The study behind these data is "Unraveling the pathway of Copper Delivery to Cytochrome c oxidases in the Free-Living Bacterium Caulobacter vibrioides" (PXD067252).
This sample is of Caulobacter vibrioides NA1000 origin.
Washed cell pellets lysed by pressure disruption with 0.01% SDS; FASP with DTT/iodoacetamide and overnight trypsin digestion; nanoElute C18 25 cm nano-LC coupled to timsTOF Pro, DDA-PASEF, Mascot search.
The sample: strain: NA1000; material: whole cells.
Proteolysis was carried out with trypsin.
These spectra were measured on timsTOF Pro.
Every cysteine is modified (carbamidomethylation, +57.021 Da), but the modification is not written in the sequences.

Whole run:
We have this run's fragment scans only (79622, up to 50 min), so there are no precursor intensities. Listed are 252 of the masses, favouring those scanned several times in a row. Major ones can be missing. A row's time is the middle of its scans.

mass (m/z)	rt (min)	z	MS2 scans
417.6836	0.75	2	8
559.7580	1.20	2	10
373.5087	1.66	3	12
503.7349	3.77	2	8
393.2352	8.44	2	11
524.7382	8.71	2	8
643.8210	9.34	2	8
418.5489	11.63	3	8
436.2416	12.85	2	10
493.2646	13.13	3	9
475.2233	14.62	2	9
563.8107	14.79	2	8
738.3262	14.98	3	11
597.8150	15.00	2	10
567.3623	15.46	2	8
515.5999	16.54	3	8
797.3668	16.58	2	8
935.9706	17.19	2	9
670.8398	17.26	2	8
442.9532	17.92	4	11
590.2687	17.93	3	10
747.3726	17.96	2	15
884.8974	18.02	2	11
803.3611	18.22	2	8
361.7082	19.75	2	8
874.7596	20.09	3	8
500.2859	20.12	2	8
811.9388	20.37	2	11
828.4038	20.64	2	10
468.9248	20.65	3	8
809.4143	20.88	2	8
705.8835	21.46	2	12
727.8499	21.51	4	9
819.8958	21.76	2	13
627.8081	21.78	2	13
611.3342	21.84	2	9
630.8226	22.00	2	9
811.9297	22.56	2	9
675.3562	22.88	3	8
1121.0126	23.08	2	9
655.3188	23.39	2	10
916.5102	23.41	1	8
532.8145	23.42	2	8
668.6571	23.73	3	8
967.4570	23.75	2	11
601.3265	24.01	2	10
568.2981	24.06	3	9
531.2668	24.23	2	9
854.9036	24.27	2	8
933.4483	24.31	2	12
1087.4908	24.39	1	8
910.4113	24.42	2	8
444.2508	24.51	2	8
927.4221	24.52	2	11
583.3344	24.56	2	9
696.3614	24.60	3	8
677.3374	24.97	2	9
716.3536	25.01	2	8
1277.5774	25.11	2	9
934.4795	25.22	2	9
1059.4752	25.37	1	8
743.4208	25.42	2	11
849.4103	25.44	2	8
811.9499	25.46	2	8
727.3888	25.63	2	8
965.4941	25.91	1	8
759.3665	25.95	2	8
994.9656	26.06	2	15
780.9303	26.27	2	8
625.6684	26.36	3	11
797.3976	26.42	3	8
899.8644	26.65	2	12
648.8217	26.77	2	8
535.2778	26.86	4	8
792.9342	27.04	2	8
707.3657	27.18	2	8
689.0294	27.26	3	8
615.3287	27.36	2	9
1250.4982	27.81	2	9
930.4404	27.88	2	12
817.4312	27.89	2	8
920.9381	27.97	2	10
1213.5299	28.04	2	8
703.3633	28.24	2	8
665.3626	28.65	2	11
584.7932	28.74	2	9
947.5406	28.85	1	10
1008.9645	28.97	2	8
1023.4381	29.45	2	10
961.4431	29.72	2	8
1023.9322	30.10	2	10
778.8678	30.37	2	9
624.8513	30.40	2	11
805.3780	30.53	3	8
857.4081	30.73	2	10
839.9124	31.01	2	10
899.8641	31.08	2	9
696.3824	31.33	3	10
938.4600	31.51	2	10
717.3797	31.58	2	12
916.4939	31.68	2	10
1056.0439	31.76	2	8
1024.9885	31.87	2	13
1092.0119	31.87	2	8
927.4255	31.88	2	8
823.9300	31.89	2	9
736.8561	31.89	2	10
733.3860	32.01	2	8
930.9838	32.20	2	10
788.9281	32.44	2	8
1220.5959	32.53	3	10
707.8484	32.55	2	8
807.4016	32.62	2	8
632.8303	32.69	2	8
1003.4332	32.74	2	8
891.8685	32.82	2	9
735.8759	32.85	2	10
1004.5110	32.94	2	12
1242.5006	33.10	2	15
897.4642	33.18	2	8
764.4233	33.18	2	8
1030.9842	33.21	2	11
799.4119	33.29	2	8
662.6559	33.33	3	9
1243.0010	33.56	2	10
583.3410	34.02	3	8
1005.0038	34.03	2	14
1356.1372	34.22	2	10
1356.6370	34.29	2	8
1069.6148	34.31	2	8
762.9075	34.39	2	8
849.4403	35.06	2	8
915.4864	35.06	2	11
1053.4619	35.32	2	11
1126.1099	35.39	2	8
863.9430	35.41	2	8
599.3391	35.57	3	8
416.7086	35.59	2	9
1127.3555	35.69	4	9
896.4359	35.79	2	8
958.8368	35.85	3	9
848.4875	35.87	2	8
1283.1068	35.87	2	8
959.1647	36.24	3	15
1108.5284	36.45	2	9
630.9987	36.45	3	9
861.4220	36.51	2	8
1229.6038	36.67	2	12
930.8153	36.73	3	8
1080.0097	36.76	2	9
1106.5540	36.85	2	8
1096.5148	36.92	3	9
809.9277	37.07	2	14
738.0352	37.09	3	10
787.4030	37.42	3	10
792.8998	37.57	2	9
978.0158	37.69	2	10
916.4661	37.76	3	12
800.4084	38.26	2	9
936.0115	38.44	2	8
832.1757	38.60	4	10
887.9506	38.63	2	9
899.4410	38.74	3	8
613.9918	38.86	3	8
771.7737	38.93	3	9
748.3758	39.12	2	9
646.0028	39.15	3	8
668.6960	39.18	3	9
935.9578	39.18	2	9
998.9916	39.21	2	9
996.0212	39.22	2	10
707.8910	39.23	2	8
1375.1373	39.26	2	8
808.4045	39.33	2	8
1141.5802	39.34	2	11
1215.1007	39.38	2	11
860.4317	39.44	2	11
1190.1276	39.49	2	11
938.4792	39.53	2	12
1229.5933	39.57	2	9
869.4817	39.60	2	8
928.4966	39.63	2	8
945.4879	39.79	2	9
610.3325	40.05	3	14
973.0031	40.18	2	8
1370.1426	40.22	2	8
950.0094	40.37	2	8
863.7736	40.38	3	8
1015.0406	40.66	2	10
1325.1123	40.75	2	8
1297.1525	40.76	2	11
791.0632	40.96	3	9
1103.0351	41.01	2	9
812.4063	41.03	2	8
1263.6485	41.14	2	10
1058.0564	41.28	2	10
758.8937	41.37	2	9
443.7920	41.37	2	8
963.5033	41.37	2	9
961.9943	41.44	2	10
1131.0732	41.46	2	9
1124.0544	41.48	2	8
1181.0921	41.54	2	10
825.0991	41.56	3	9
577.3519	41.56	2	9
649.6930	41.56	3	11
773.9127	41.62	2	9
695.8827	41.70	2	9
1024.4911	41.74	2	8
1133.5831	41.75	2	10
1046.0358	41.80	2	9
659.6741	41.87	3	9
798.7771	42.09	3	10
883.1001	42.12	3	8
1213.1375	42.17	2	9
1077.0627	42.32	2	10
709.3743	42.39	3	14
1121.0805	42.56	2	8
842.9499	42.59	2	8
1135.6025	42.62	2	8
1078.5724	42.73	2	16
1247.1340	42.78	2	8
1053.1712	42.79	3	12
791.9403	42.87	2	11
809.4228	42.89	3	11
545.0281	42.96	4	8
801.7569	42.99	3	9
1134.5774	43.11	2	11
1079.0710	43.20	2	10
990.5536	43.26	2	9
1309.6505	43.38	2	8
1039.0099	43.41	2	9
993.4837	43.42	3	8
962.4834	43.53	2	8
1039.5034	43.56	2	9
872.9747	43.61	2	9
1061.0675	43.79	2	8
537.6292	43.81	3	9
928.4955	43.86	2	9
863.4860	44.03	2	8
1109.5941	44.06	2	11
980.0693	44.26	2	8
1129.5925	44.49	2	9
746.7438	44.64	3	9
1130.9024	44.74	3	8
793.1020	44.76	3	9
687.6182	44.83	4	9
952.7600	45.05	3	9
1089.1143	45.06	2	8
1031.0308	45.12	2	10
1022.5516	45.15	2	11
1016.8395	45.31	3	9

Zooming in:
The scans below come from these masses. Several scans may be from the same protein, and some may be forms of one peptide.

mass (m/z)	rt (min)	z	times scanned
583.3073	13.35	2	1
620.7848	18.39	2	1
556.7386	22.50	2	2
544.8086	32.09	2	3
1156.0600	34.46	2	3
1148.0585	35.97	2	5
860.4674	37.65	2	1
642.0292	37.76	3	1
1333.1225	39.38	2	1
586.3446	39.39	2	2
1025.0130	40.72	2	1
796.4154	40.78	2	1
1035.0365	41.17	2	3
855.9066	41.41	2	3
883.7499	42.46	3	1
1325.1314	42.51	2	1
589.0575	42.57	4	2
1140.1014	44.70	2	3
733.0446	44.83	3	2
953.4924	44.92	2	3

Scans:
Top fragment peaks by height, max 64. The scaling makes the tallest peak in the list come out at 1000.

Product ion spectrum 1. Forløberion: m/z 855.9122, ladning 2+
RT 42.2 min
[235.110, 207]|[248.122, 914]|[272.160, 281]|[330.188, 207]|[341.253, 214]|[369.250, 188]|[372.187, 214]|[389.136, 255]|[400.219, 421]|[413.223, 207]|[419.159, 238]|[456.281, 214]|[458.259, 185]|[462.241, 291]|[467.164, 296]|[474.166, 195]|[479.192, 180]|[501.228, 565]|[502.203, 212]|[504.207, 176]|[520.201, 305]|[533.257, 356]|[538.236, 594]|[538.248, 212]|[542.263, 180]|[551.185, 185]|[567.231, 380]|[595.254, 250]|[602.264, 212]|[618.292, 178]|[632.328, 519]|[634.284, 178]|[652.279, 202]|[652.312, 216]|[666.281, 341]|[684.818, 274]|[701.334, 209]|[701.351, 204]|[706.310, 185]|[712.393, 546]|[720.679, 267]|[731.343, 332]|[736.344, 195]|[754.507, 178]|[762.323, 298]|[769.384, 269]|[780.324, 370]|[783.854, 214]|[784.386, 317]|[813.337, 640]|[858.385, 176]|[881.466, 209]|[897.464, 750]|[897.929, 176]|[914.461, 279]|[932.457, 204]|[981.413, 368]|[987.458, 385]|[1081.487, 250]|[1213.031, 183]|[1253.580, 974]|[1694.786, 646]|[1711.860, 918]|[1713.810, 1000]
Top hit: LAAISQQWFGM[Oxidation]DVTQ, probability 90%
Identified fragments:
248.122 y2 +TQ
666.281 y6
813.337 y7 +F
369.250 b4
456.281 b5 +S
712.393 b7 +QQ
981.413 y8-H2O
881.466 b8-NH3
341.253 a4

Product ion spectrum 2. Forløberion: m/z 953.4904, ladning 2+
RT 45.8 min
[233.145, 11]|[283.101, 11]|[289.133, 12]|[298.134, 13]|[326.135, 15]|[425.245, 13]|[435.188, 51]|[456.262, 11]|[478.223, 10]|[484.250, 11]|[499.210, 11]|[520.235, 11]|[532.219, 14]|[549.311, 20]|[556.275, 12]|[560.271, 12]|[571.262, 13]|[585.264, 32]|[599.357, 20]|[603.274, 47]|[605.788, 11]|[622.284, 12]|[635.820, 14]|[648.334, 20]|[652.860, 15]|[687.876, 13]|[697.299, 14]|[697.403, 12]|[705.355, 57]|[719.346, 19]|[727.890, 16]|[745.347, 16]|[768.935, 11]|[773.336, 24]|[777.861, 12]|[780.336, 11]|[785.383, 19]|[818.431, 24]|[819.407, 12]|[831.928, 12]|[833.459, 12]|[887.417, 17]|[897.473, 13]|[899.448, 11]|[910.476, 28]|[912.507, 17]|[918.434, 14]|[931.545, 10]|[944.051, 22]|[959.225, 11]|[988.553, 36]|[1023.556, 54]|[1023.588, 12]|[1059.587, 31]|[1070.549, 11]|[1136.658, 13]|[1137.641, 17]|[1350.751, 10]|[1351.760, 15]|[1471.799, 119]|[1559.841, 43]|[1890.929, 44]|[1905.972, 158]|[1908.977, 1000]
Top hit: AEFSPAPFAGLLGSLESGR, probability 90%
Identified fragments:
648.334 y6
705.355 y7 +G
818.431 y8 +L
988.553 y10 +GL
1059.587 y11 +A
687.876 y14 2+ +APF
1471.799 y15 +P
435.188 b4
603.274 b6 +PA
918.434 b9 +PFA
727.890 y15-NH3 2+
585.264 b6-H2O
1070.549 b11-H2O
1905.972 parent

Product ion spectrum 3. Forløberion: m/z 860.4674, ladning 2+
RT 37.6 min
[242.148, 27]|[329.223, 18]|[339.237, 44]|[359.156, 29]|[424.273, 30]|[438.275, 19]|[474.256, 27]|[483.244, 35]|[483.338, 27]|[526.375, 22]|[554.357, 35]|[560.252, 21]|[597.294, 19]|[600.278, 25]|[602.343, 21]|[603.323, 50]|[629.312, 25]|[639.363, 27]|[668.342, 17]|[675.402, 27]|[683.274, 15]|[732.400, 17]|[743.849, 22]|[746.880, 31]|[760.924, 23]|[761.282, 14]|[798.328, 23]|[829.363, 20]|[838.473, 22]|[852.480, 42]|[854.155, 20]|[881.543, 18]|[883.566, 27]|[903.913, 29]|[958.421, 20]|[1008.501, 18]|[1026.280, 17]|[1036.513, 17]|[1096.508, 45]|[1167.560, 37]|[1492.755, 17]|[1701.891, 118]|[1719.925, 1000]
Top hit: KVGVGLGTNYEQWLR, probability 90%
Identified fragments:
602.343 y4
1008.501 y7 +NYE
1492.755 y13
746.880 y13 2+
554.357 b6
526.375 a6
1719.925 parent

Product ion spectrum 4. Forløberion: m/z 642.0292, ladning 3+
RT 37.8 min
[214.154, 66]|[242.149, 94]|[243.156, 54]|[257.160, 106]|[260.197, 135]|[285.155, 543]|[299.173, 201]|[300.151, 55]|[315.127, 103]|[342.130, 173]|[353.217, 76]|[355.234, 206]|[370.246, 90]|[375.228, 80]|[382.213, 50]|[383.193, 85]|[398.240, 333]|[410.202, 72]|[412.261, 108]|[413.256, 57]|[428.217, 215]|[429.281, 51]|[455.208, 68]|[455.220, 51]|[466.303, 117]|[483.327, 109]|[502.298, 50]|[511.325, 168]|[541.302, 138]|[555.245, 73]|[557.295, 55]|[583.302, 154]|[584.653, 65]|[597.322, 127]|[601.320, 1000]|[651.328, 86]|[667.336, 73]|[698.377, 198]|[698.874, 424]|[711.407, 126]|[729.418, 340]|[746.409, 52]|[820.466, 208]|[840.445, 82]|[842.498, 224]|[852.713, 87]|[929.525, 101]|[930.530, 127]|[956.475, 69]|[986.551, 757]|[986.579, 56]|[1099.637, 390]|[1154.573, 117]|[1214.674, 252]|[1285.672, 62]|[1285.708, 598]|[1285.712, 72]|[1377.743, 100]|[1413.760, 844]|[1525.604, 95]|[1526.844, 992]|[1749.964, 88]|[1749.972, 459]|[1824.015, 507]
Top hit: VGQLIQADIGSIKPEDLK, probability 99%
Identified fragments:
260.197 y2 +LK
375.228 y3 +D
601.320 y5 +PE
729.418 y6 +K
842.498 y7 +I
929.525 y8 +S
986.551 y9 +G
1099.637 y10 +I
1214.674 y11 +D
1285.708 y12 +A
1413.760 y13 +Q
1526.844 y14 +I
820.466 y15 2+ +L
285.155 b3 +VGQ
398.240 b4 +L
511.325 b5 +I
583.302 y5-H2O
711.407 y6-H2O
698.377 y13-H2O 2+
698.874 y13-NH3 2+
1749.972 y16-H2O
257.160 a3
370.246 a4
483.327 a5
214.154 internal QL-CO
242.149 internal QL
299.173 internal GQL
315.127 internal QAD
342.130 internal PED
355.234 internal QLI
428.217 internal IQAD

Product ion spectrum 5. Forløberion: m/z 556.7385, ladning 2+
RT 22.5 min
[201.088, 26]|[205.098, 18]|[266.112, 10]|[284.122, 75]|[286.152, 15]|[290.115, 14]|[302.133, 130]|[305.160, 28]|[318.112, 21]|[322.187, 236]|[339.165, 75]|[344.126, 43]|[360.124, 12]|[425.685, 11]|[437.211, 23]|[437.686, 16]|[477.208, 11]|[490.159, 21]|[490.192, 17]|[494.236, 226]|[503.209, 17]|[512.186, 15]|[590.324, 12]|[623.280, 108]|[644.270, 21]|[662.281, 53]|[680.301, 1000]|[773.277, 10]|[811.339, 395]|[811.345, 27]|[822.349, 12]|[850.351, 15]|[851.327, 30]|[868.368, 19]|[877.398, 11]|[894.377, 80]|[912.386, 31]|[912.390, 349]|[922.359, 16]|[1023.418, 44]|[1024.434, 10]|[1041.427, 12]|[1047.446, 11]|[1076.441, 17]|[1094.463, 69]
Top hit: AETMGEGDFR, probability 99%
Identified fragments:
322.187 y2 +FR
437.211 y3 +D
494.236 y4 +G
623.280 y5 +E
680.301 y6 +G
811.339 y7 +M
912.390 y8 +T
1041.427 y9 +E
201.088 b2 +AE
302.133 b3 +T
490.192 b5 +MG
305.160 y2-NH3
477.208 y4-NH3
662.281 y6-H2O
894.377 y8-H2O
1023.418 y9-H2O
284.122 b3-H2O
773.277 b8-H2O
290.115 internal TMG
318.112 internal MGE

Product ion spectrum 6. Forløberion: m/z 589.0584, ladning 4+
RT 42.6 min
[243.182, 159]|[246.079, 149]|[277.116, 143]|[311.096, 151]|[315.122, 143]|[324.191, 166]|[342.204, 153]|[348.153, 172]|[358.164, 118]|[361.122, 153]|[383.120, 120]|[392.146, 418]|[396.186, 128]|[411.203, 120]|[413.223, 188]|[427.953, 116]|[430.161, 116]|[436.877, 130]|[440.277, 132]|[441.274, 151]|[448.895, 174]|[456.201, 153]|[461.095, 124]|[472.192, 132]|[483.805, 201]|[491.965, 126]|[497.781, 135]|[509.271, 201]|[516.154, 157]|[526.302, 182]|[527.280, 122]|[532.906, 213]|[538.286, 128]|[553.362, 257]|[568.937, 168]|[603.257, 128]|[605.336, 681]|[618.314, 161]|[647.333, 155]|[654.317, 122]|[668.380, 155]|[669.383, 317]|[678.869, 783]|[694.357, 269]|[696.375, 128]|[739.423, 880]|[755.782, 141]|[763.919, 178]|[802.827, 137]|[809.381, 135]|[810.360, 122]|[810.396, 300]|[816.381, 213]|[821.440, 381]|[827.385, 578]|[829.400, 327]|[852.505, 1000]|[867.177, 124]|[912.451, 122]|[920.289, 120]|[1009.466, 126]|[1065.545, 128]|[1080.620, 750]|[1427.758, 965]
Top hit: QLVGQGEDVAFEDILADIHKR, probability 99%
Identified fragments:
440.277 y3 +HKR
553.362 y4 +I
668.380 y5 +D
739.423 y6 +A
852.505 y7 +L
1080.620 y9 +DI
605.336 y10 2+ +E
678.869 y11 2+ +F
1427.758 y12 +A
763.919 y13 2+ +V
821.440 y14 2+ +D
526.302 b5
827.385 b8 +GED
324.191 b3-NH3
509.271 b5-NH3
694.357 b7-H2O
809.381 b8-H2O
810.360 b8-NH3
277.116 internal FE
342.204 internal DIL
358.164 internal EDI
392.146 internal FED
430.161 internal QGED

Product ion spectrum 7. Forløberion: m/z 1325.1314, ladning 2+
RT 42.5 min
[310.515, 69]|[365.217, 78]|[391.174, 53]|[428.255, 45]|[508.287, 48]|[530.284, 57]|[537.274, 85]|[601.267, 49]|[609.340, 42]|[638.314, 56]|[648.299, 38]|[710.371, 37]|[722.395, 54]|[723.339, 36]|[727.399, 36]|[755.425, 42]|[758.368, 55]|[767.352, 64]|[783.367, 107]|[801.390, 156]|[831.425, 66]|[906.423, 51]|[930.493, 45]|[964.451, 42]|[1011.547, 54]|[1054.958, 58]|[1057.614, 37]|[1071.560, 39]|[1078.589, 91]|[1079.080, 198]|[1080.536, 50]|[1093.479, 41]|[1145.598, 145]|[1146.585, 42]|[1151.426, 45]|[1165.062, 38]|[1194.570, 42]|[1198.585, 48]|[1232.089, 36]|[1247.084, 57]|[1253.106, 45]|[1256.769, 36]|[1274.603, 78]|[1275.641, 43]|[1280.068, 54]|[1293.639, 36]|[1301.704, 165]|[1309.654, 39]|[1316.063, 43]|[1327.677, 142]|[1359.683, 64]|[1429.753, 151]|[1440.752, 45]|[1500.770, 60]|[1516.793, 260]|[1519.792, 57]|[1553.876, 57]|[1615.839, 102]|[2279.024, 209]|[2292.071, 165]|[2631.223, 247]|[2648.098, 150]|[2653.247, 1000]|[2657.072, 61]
Top hit: VSAIGLGCM[Oxidation]GMGQVYGTALETGDAFK, probability 50%; else VSAIGLGCMGM[Oxidation]GQVYGTALETGDAFK, probability 40%
Positional isomers that this scan does not fully resolve.
Identified fragments (first sequence):
365.217 y3 +AFK
537.274 y5 +GD
638.314 y6 +T
767.352 y7 +E
1054.958 y20 2+
2279.024 y22 +GL
1232.089 y24 2+ +AI
428.255 b5
1093.479 b11
2292.071 b24-CH4SO

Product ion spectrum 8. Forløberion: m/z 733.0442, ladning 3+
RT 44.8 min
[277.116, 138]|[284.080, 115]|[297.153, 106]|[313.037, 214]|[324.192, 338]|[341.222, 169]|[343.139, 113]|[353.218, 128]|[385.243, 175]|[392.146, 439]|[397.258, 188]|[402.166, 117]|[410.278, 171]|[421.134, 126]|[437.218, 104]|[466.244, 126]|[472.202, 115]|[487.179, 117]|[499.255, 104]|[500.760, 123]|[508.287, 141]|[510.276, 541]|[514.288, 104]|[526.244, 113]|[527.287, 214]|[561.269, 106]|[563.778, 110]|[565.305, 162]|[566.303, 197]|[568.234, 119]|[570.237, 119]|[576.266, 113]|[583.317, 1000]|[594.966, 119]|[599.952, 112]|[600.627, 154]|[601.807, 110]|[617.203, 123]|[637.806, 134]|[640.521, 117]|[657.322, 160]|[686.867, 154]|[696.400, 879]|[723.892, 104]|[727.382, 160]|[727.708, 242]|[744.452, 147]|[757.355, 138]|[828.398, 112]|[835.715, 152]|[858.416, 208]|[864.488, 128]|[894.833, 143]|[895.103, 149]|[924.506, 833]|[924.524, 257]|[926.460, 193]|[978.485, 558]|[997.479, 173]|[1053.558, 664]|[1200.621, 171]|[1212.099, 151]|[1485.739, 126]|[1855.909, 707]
Against scan 6, this peptide measures about 156.09 Da lighter. Moved by the same mass, divided by the ion's charge: that scan's y4 to 397.258 (y3 here), y7 to 696.400 (y6 here), y9 to 924.506 (y8 here), y10 2+ to 527.287 (y9 2+ here).
Top hit: QLVGQGEDVAFEDILADIHK, probability 99%
Identified fragments:
397.258 y3 +IHK
696.400 y6 +LAD
924.506 y8 +DI
1053.558 y9 +E
527.287 y9 2+
1200.621 y10 +F
1485.739 y13 +DVA
978.485 y18 2+
341.222 b3 +QLV
583.317 b6 +GQG
926.460 b9 +EDV
997.479 b10 +A
324.192 b3-NH3
508.287 b5-H2O
565.305 b6-H2O
566.303 b6-NH3
727.382 parent-NH3 3+
277.116 internal FE
392.146 internal FED

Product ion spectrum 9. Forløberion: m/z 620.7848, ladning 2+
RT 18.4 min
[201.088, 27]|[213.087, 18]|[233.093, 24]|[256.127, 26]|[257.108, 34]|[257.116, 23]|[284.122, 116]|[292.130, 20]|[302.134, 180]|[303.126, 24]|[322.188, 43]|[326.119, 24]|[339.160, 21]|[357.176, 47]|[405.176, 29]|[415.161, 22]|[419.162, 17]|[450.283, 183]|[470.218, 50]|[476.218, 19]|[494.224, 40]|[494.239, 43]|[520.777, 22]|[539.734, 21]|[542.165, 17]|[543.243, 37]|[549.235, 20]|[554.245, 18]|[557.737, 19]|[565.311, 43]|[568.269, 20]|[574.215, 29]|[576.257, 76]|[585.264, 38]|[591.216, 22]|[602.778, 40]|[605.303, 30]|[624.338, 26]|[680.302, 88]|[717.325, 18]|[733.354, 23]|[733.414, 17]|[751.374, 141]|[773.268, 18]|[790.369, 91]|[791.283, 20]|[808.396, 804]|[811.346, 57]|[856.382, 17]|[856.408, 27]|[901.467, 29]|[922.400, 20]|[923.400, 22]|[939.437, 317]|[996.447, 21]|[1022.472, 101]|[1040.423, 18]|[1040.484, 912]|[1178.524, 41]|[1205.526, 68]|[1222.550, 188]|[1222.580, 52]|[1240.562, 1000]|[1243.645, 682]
Against scan 5, this peptide measures about 128.09 Da heavier. Recurring here: that scan's b2 and b3. Shifted by that mass: scan 5's y2 to 450.283 (y3 here), y3 to 565.311 (y4 here), y5 to 751.374 (y6 here), y6 to 808.396 (y7 here), y7 to 939.437 (y8 here).
Top hit: AETMGEGDFRK, probability 99%
Identified fragments:
450.283 y3 +FRK
565.311 y4 +D
751.374 y6 +EG
808.396 y7 +G
939.437 y8 +M
470.218 y8 2+
1040.484 y9 +T
585.264 y10 2+ +E
201.088 b2 +AE
302.134 b3 +T
791.283 b8
605.303 y5-NH3
733.354 y6-H2O
922.400 y8-NH3
1022.472 y9-H2O
576.257 y10-H2O 2+
284.122 b3-H2O
415.161 b4-H2O
773.268 b8-H2O
1240.562 parent
233.093 internal TM
419.162 internal ETMG
923.400 y8-NH3 13C

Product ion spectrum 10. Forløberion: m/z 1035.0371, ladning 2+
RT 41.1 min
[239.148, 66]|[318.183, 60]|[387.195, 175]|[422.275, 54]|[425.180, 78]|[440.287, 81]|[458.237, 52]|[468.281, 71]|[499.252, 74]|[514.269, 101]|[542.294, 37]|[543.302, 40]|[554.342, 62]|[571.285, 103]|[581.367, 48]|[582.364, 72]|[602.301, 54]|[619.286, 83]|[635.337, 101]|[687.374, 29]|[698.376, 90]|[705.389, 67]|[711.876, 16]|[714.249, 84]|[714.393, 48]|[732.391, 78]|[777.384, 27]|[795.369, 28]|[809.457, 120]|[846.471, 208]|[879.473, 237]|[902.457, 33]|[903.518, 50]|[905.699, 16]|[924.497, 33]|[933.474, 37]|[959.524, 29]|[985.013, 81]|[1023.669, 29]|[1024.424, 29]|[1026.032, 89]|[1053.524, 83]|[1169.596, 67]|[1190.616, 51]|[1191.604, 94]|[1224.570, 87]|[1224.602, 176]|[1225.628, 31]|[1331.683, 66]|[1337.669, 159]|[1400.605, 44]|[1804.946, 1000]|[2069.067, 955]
Top hit: TYPLGSILGGGSSPPLNAPDR, probability 90%
Identified fragments:
387.195 y3 +PDR
458.237 y4 +A
879.473 y8
1053.524 y10 +SS
1224.602 y13 +GGG
1337.669 y14 +L
1804.946 y19
732.391 b7
959.524 b10 +LGG
1190.616 b13 +GSS
514.269 b5-H2O
714.393 b7-H2O
1026.032 parent-H2O 2+
2069.067 parent
468.281 internal PLGSI
581.367 internal PLGSIL

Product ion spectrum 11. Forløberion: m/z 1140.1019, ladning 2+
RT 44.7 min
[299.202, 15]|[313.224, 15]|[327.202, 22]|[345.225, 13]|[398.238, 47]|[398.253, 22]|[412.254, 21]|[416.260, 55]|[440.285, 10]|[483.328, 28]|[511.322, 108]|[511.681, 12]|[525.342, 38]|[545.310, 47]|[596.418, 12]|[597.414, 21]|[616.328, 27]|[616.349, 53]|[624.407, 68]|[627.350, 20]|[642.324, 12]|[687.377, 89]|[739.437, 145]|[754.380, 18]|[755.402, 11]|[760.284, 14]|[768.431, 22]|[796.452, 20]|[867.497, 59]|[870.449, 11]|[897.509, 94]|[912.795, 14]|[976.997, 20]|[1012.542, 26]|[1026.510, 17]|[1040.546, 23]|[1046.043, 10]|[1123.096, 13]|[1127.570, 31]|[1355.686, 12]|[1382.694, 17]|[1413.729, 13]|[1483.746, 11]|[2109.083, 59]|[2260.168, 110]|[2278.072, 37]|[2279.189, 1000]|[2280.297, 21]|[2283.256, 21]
Top hit: AVGVAILDGAGDLDDPIAAEAVAR, probability 99%
Identified fragments:
345.225 y3 +VAR
416.260 y4 +A
545.310 y5 +E
616.349 y6 +A
687.377 y7 +A
897.509 y9 +PI
1012.542 y10 +D
1127.570 y11 +D
1355.686 y13 +DL
1483.746 y15 +AG
976.997 y20 2+
2109.083 y22 +GV
327.202 b4
398.238 b5 +A
511.322 b6 +I
624.407 b7 +L
739.437 b8 +D
796.452 b9 +G
867.497 b10 +A
1382.694 b15
398.253 y4-H2O
1046.043 y22-H2O 2+
483.328 a6
596.418 a7
2279.189 parent

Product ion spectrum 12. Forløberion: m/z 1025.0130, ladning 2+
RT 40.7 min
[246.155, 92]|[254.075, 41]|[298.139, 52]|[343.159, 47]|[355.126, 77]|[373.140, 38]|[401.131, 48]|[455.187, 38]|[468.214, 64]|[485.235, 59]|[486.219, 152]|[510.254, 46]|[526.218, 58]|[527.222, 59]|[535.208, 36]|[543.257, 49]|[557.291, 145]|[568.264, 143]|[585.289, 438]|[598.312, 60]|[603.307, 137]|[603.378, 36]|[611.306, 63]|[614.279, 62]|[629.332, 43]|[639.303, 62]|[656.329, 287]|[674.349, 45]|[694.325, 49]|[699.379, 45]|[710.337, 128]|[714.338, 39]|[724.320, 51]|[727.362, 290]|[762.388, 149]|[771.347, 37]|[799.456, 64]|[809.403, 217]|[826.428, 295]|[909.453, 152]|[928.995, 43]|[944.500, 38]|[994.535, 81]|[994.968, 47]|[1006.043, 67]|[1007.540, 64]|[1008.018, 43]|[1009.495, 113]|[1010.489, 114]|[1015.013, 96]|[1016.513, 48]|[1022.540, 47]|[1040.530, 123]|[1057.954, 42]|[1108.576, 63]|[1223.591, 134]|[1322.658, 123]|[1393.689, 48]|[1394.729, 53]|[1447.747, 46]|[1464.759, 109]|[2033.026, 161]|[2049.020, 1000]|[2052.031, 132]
Top hit: LEENVAAVDVTFSADELAR, probability 99%
Identified fragments:
246.155 y2 +AR
603.307 y5 +DEL
674.349 y6 +A
1009.495 y9 +TFS
1108.576 y10 +V
1223.591 y11 +D
1322.658 y12 +V
1393.689 y13 +A
1464.759 y14 +A
486.219 b4
585.289 b5 +V
656.329 b6 +A
727.362 b7 +A
826.428 b8 +V
1040.530 b10 +DV
468.214 b4-H2O
568.264 b5-NH3
639.303 b6-NH3
710.337 b7-NH3
809.403 b8-NH3
557.291 a5
1016.513 parent-NH3 2+
2049.020 parent
343.159 internal ENV

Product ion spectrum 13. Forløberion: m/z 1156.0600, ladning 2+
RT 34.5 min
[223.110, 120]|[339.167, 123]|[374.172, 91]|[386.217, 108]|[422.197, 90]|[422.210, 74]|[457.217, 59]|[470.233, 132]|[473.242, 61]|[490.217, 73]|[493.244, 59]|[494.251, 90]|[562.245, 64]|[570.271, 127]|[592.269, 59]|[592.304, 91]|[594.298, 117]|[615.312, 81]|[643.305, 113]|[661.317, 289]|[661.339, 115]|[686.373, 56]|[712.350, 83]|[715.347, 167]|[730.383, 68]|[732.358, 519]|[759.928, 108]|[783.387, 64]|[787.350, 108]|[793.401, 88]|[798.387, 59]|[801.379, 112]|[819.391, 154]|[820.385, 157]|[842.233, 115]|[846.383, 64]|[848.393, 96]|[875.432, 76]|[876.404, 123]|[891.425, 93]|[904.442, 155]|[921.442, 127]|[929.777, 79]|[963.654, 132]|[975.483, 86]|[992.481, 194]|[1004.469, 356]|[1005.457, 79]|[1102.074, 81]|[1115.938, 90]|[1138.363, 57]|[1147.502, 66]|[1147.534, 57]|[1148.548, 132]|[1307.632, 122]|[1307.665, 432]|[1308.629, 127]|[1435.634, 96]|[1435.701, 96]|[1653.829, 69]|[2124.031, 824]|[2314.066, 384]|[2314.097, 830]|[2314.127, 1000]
Top hit: TSPEFVASGQPFAAQGSGVAM[Oxidation]QK, probability 99%
Identified fragments:
422.210 y3 +M[Oxidation]QK
493.244 y4 +A
592.304 y5 +V
793.401 y8 +GSG
921.442 y9 +Q
992.481 y10 +A
1307.632 y13 +PFA
1435.701 y14 +Q
875.432 y18 2+
562.245 b5
661.317 b6 +V
732.358 b7 +A
819.391 b8 +S
876.404 b9 +G
1004.469 b10 +Q
643.305 b6-H2O
801.379 b8-H2O
1147.534 parent-NH3 2+
374.172 internal PEF
473.242 internal PEFV
1308.629 y13 13C

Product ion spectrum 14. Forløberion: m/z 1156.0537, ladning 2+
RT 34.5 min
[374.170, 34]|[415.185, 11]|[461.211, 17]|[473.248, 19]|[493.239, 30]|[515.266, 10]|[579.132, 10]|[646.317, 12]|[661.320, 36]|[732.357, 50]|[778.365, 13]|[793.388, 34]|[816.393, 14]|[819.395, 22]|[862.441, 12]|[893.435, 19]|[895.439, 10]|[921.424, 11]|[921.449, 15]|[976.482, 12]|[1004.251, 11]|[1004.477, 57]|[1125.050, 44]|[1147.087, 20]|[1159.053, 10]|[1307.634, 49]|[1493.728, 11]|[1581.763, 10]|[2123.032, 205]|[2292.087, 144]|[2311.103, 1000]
The same precursor as scan 13 and at about the same time. The peaks in common include scan 13's b6, b7, b8, b10, y4, y8, y9 and y13.
Top hit: TSPEFVASGQPFAAQGSGVAM[Oxidation]QK, probability 90%
Identified fragments:
493.239 y4
793.388 y8
921.449 y9 +Q
1307.634 y13
2123.032 y21
415.185 b4
661.320 b6 +FV
732.357 b7 +A
819.395 b8 +S
1004.477 b10 +GQ
976.482 a10
2311.103 parent
374.170 internal PEF
515.266 internal PFAAQ

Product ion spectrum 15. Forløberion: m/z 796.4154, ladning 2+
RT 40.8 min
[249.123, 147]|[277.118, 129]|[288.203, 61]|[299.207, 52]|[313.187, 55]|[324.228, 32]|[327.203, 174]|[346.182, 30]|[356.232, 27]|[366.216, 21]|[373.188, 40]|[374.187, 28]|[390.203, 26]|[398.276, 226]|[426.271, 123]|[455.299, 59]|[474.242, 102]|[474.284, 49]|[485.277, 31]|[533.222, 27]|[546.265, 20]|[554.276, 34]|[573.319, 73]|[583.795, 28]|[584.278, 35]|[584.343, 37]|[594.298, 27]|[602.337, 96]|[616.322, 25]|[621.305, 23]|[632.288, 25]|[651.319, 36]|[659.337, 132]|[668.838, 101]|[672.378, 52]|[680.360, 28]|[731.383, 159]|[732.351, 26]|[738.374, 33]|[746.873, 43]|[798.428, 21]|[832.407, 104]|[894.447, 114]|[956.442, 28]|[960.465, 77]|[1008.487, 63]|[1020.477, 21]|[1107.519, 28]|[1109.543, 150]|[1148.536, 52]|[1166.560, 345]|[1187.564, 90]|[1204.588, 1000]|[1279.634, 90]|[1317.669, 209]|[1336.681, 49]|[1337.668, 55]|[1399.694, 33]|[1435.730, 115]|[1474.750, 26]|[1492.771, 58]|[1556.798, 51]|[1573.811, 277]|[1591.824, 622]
Compared with scan 3, the neutral mass is about 128.10 Da lighter. The peaks in common include that scan's y4, y7, y13 and y13 2+.
Top hit: VGVGLGTNYEQWLR, probability 99%
Identified fragments:
288.203 y2 +LR
474.284 y3 +W
602.337 y4 +Q
731.383 y5 +E
894.447 y6 +Y
1008.487 y7 +N
1109.543 y8 +T
1166.560 y9 +G
1279.634 y10 +L
1336.681 y11 +G
668.838 y11 2+
1435.730 y12 +V
1492.771 y13 +G
746.873 y13 2+
313.187 b4
426.271 b5 +L
584.343 b7 +GT
546.265 y8-H2O 2+
1148.536 y9-H2O
1474.750 y13-H2O
738.374 y13-NH3 2+
680.360 b8-H2O
1399.694 b13-H2O
398.276 a5
1591.824 parent
327.203 internal GVGL
Another precursor seems to contribute: EFLPFQCVVQNGR, charge 2, m/z 797.40; its peaks: b2 277.118, y3 346.182, b3 390.203, y4 474.242, y6 672.378, y7 832.407, y8 960.465, y10 1204.588, y11 1317.669

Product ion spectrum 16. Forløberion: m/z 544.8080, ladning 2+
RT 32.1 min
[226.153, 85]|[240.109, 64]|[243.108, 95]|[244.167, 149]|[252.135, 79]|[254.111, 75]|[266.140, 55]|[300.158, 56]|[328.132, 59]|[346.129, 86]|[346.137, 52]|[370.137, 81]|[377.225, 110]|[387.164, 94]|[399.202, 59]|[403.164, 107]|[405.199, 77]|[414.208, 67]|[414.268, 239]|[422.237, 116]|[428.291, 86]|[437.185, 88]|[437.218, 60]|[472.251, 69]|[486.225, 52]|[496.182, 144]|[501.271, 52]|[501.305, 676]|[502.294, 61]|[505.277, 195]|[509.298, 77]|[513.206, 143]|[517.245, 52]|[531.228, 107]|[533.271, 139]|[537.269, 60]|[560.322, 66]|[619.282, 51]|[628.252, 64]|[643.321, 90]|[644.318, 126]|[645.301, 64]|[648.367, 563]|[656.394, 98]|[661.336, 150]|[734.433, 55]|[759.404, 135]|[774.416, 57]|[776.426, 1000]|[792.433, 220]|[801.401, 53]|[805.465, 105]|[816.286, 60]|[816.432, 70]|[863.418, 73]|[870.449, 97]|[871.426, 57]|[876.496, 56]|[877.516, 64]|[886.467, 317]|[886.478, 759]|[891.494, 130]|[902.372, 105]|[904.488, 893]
Top hit: no peptide assigned

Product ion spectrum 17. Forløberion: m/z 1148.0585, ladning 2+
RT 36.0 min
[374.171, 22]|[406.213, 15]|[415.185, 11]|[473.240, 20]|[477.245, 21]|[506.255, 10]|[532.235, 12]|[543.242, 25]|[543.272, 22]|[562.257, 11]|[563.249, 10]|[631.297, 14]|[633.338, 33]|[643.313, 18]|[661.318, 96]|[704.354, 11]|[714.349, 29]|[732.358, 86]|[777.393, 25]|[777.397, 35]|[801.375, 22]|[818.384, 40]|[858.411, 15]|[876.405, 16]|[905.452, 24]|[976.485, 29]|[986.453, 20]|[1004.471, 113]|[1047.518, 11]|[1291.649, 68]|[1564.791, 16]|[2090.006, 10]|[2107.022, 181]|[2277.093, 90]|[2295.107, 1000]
Against scan 14, this peptide measures about 15.99 Da lighter. Recurring here: scan 14's b4, b6, b7 and b10. Moved by the same mass: scan 14's y4 to 477.245, y8 to 777.393, y9 to 905.452, y13 to 1291.649, y21 to 2107.022.
Top hit: TSPEFVASGQPFAAQGSGVAMQK, probability 99%
Identified fragments:
406.213 y3 +MQK
477.245 y4 +A
633.338 y6 +GV
777.393 y8 +GS
905.452 y9 +Q
976.485 y10 +A
1047.518 y11 +A
1291.649 y13 +PF
2107.022 y21
415.185 b4
562.257 b5 +F
661.318 b6 +V
732.358 b7 +A
876.405 b9 +SG
1004.471 b10 +Q
2090.006 y21-NH3
643.313 b6-H2O
714.349 b7-H2O
801.375 b8-H2O
858.411 b9-H2O
986.453 b10-H2O
2295.107 parent
374.171 internal PEF
473.240 internal PEFV

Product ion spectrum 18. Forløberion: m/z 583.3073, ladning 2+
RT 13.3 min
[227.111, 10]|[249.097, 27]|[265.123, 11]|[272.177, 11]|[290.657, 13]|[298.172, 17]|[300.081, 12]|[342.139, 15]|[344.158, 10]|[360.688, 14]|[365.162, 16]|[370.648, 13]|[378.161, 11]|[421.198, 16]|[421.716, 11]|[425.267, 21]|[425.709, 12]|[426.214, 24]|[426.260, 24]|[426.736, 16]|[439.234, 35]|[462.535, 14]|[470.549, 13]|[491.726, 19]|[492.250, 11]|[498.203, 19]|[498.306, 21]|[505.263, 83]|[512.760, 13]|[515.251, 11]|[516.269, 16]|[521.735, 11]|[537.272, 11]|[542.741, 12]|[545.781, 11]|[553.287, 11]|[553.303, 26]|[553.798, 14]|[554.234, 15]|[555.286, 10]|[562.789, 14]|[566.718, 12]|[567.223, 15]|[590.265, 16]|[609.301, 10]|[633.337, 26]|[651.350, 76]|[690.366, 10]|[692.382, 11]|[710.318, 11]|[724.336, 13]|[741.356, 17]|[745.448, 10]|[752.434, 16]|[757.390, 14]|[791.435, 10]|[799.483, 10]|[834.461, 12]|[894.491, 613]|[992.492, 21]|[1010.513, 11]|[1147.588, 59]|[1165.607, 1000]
Top hit: GVN[Deamidated]SRPEHIR, probability 40%; else something else, probability 60%
Identified fragments:
425.267 y3 +HIR
651.350 y5 +PE
894.491 y7 +SR
505.263 y8 2+ +N[Deamidated]
515.251 b5
741.356 b7 +PE
537.272 y4-NH3
633.337 y5-H2O
439.234 y7-NH3 2+
992.492 y8-NH3
545.781 y9-H2O 2+
724.336 b7-NH3
1165.607 parent

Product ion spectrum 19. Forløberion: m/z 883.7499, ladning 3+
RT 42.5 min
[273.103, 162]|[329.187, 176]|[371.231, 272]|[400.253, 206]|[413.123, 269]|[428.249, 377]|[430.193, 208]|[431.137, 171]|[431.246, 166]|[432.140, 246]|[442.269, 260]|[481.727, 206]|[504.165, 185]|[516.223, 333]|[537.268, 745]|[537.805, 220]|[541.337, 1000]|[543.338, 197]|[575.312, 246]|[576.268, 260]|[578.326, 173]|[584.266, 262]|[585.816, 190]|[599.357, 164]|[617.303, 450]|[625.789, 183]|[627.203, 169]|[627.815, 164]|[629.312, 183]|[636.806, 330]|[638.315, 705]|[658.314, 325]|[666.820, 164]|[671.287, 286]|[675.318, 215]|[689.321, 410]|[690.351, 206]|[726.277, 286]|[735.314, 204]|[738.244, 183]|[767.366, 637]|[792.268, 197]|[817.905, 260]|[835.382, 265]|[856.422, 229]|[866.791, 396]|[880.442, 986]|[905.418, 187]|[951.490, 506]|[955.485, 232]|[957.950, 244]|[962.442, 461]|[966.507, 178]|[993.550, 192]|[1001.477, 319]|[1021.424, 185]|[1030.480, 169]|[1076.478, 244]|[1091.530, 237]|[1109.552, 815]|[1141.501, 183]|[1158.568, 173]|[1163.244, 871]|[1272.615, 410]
Top hit: VSAIGLGCM[Oxidation]GMGQVYGTALETGDAFK, probability 90%
Identified fragments:
537.268 y5
638.315 y6 +T
767.366 y7 +E
880.442 y8 +L
951.490 y9 +A
1109.552 y11 +GT
1272.615 y12 +Y
636.806 y12 2+
371.231 b4
428.249 b5 +G
541.337 b6 +L
905.418 b9 +GCM[Oxidation]
962.442 b10 +G
1091.530 y11-H2O
400.253 a5

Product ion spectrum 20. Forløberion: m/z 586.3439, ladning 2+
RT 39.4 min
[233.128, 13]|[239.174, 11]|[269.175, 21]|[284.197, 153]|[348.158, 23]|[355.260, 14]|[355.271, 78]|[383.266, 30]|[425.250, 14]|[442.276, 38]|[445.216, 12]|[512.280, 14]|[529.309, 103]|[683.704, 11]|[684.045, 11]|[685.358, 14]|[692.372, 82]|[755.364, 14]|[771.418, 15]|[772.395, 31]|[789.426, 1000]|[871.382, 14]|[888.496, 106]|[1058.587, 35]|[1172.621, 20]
Top hit: IGLVPYSPLGR, probability 99%
Identified fragments:
442.276 y4
529.309 y5 +S
692.372 y6 +Y
789.426 y7 +P
888.496 y8 +V
1058.587 y10 +GL
284.197 b3 +IGL
383.266 b4 +V
425.250 y4-NH3
512.280 y5-NH3
771.418 y7-H2O
772.395 y7-NH3
355.271 a4
348.158 internal PYS

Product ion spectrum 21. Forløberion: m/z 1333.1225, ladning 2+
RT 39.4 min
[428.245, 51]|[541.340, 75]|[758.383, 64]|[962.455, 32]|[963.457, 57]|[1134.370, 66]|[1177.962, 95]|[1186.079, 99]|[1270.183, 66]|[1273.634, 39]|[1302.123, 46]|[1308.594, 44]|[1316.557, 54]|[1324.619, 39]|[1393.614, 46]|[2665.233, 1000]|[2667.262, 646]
Compared with scan 19, this peptide measures about 16.00 Da heavier. Shared peaks include scan 19's b5, b6 and b10.
Top hit: VSAIGLGCM[Oxidation]GM[Oxidation]GQVYGTALETGDAFK, probability 60%; else something else, probability 40%
Identified fragments:
428.245 b5
541.340 b6 +L
758.383 b8 +GC
962.455 b10 +M[Oxidation]G
1393.614 b14
1324.619 parent-NH3 2+
2665.233 parent

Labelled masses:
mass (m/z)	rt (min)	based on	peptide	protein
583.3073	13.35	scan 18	GVN[Deamidated]SRPEHIR (only a guess)	Aldo/keto reductase family protein (A0A0H3CCD3), if the peptide is right
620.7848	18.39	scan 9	AETMGEGDFRK	Aldo/keto reductase family protein (A0A0H3CCD3)
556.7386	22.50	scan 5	AETMGEGDFR	Aldo/keto reductase family protein (A0A0H3CCD3)
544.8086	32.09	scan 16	unknown	-
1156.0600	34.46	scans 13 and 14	TSPEFVASGQPFAAQGSGVAM[Oxidation]QK	Cystine-binding protein (A0A0H3C890)
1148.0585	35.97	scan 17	TSPEFVASGQPFAAQGSGVAMQK	Cystine-binding protein (A0A0H3C890)
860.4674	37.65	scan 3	KVGVGLGTNYEQWLR	Cystine-binding protein (A0A0H3C890)
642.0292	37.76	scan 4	VGQLIQADIGSIKPEDLK	Glucan 1,4-beta-glucosidase (A0A0H3C7X7)
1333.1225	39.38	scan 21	VSAIGLGCM[Oxidation]GM[Oxidation]GQVYGTALETGDAFK (uncertain)	Aldo/keto reductase family protein (A0A0H3CCD3), if the peptide is right
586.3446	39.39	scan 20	IGLVPYSPLGR	Aldo/keto reductase family protein (A0A0H3CCD3)
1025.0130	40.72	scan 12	LEENVAAVDVTFSADELAR	Aldo/keto reductase family protein (A0A0H3CCD3)
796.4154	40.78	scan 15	VGVGLGTNYEQWLR	Cystine-binding protein (A0A0H3C890)
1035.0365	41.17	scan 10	TYPLGSILGGGSSPPLNAPDR	Glucan 1,4-beta-glucosidase (A0A0H3C7X7)
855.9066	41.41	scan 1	LAAISQQWFGM[Oxidation]DVTQ	Cystine-binding protein (A0A0H3C890)
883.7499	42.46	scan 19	VSAIGLGCM[Oxidation]GMGQVYGTALETGDAFK	Aldo/keto reductase family protein (A0A0H3CCD3)
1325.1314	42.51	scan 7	VSAIGLGCM[Oxidation]GMGQVYGTALETGDAFK (site uncertain)	Aldo/keto reductase family protein (A0A0H3CCD3)
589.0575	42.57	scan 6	QLVGQGEDVAFEDILADIHKR	cmk
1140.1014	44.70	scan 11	AVGVAILDGAGDLDDPIAAEAVAR	cmk
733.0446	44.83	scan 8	QLVGQGEDVAFEDILADIHK	cmk
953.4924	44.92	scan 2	AEFSPAPFAGLLGSLESGR	Cystine-binding protein (A0A0H3C890)

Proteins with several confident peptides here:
- Scans 1, 2, 3, 13, 14, 15 and 17: 5 peptides of Cystine-binding protein (CCNA_01508, A0A0H3C890). These scans cover residues 80-98, 148-162, 204-226 and 247-261 of its 261 residues.
- Scans 4 and 10: 2 peptides of Glucan 1,4-beta-glucosidase (CCNA_00839, A0A0H3C7X7). These scans cover residues 68-106 of its 826 residues.
- Scans 5, 7, 9, 12, 19 and 20: 5 peptides of Aldo/keto reductase family protein (CCNA_03097, A0A0H3CCD3). These scans cover residues 12-37, 203-213, 222-232 and 290-308 of its 333 residues. Scans 18 and 21 may belong here too.
- Scans 6, 8 and 11: 3 peptides of Cytidylate kinase (cmk, B8H6A7). These scans cover residues 39-62 and 145-165 of its 213 residues.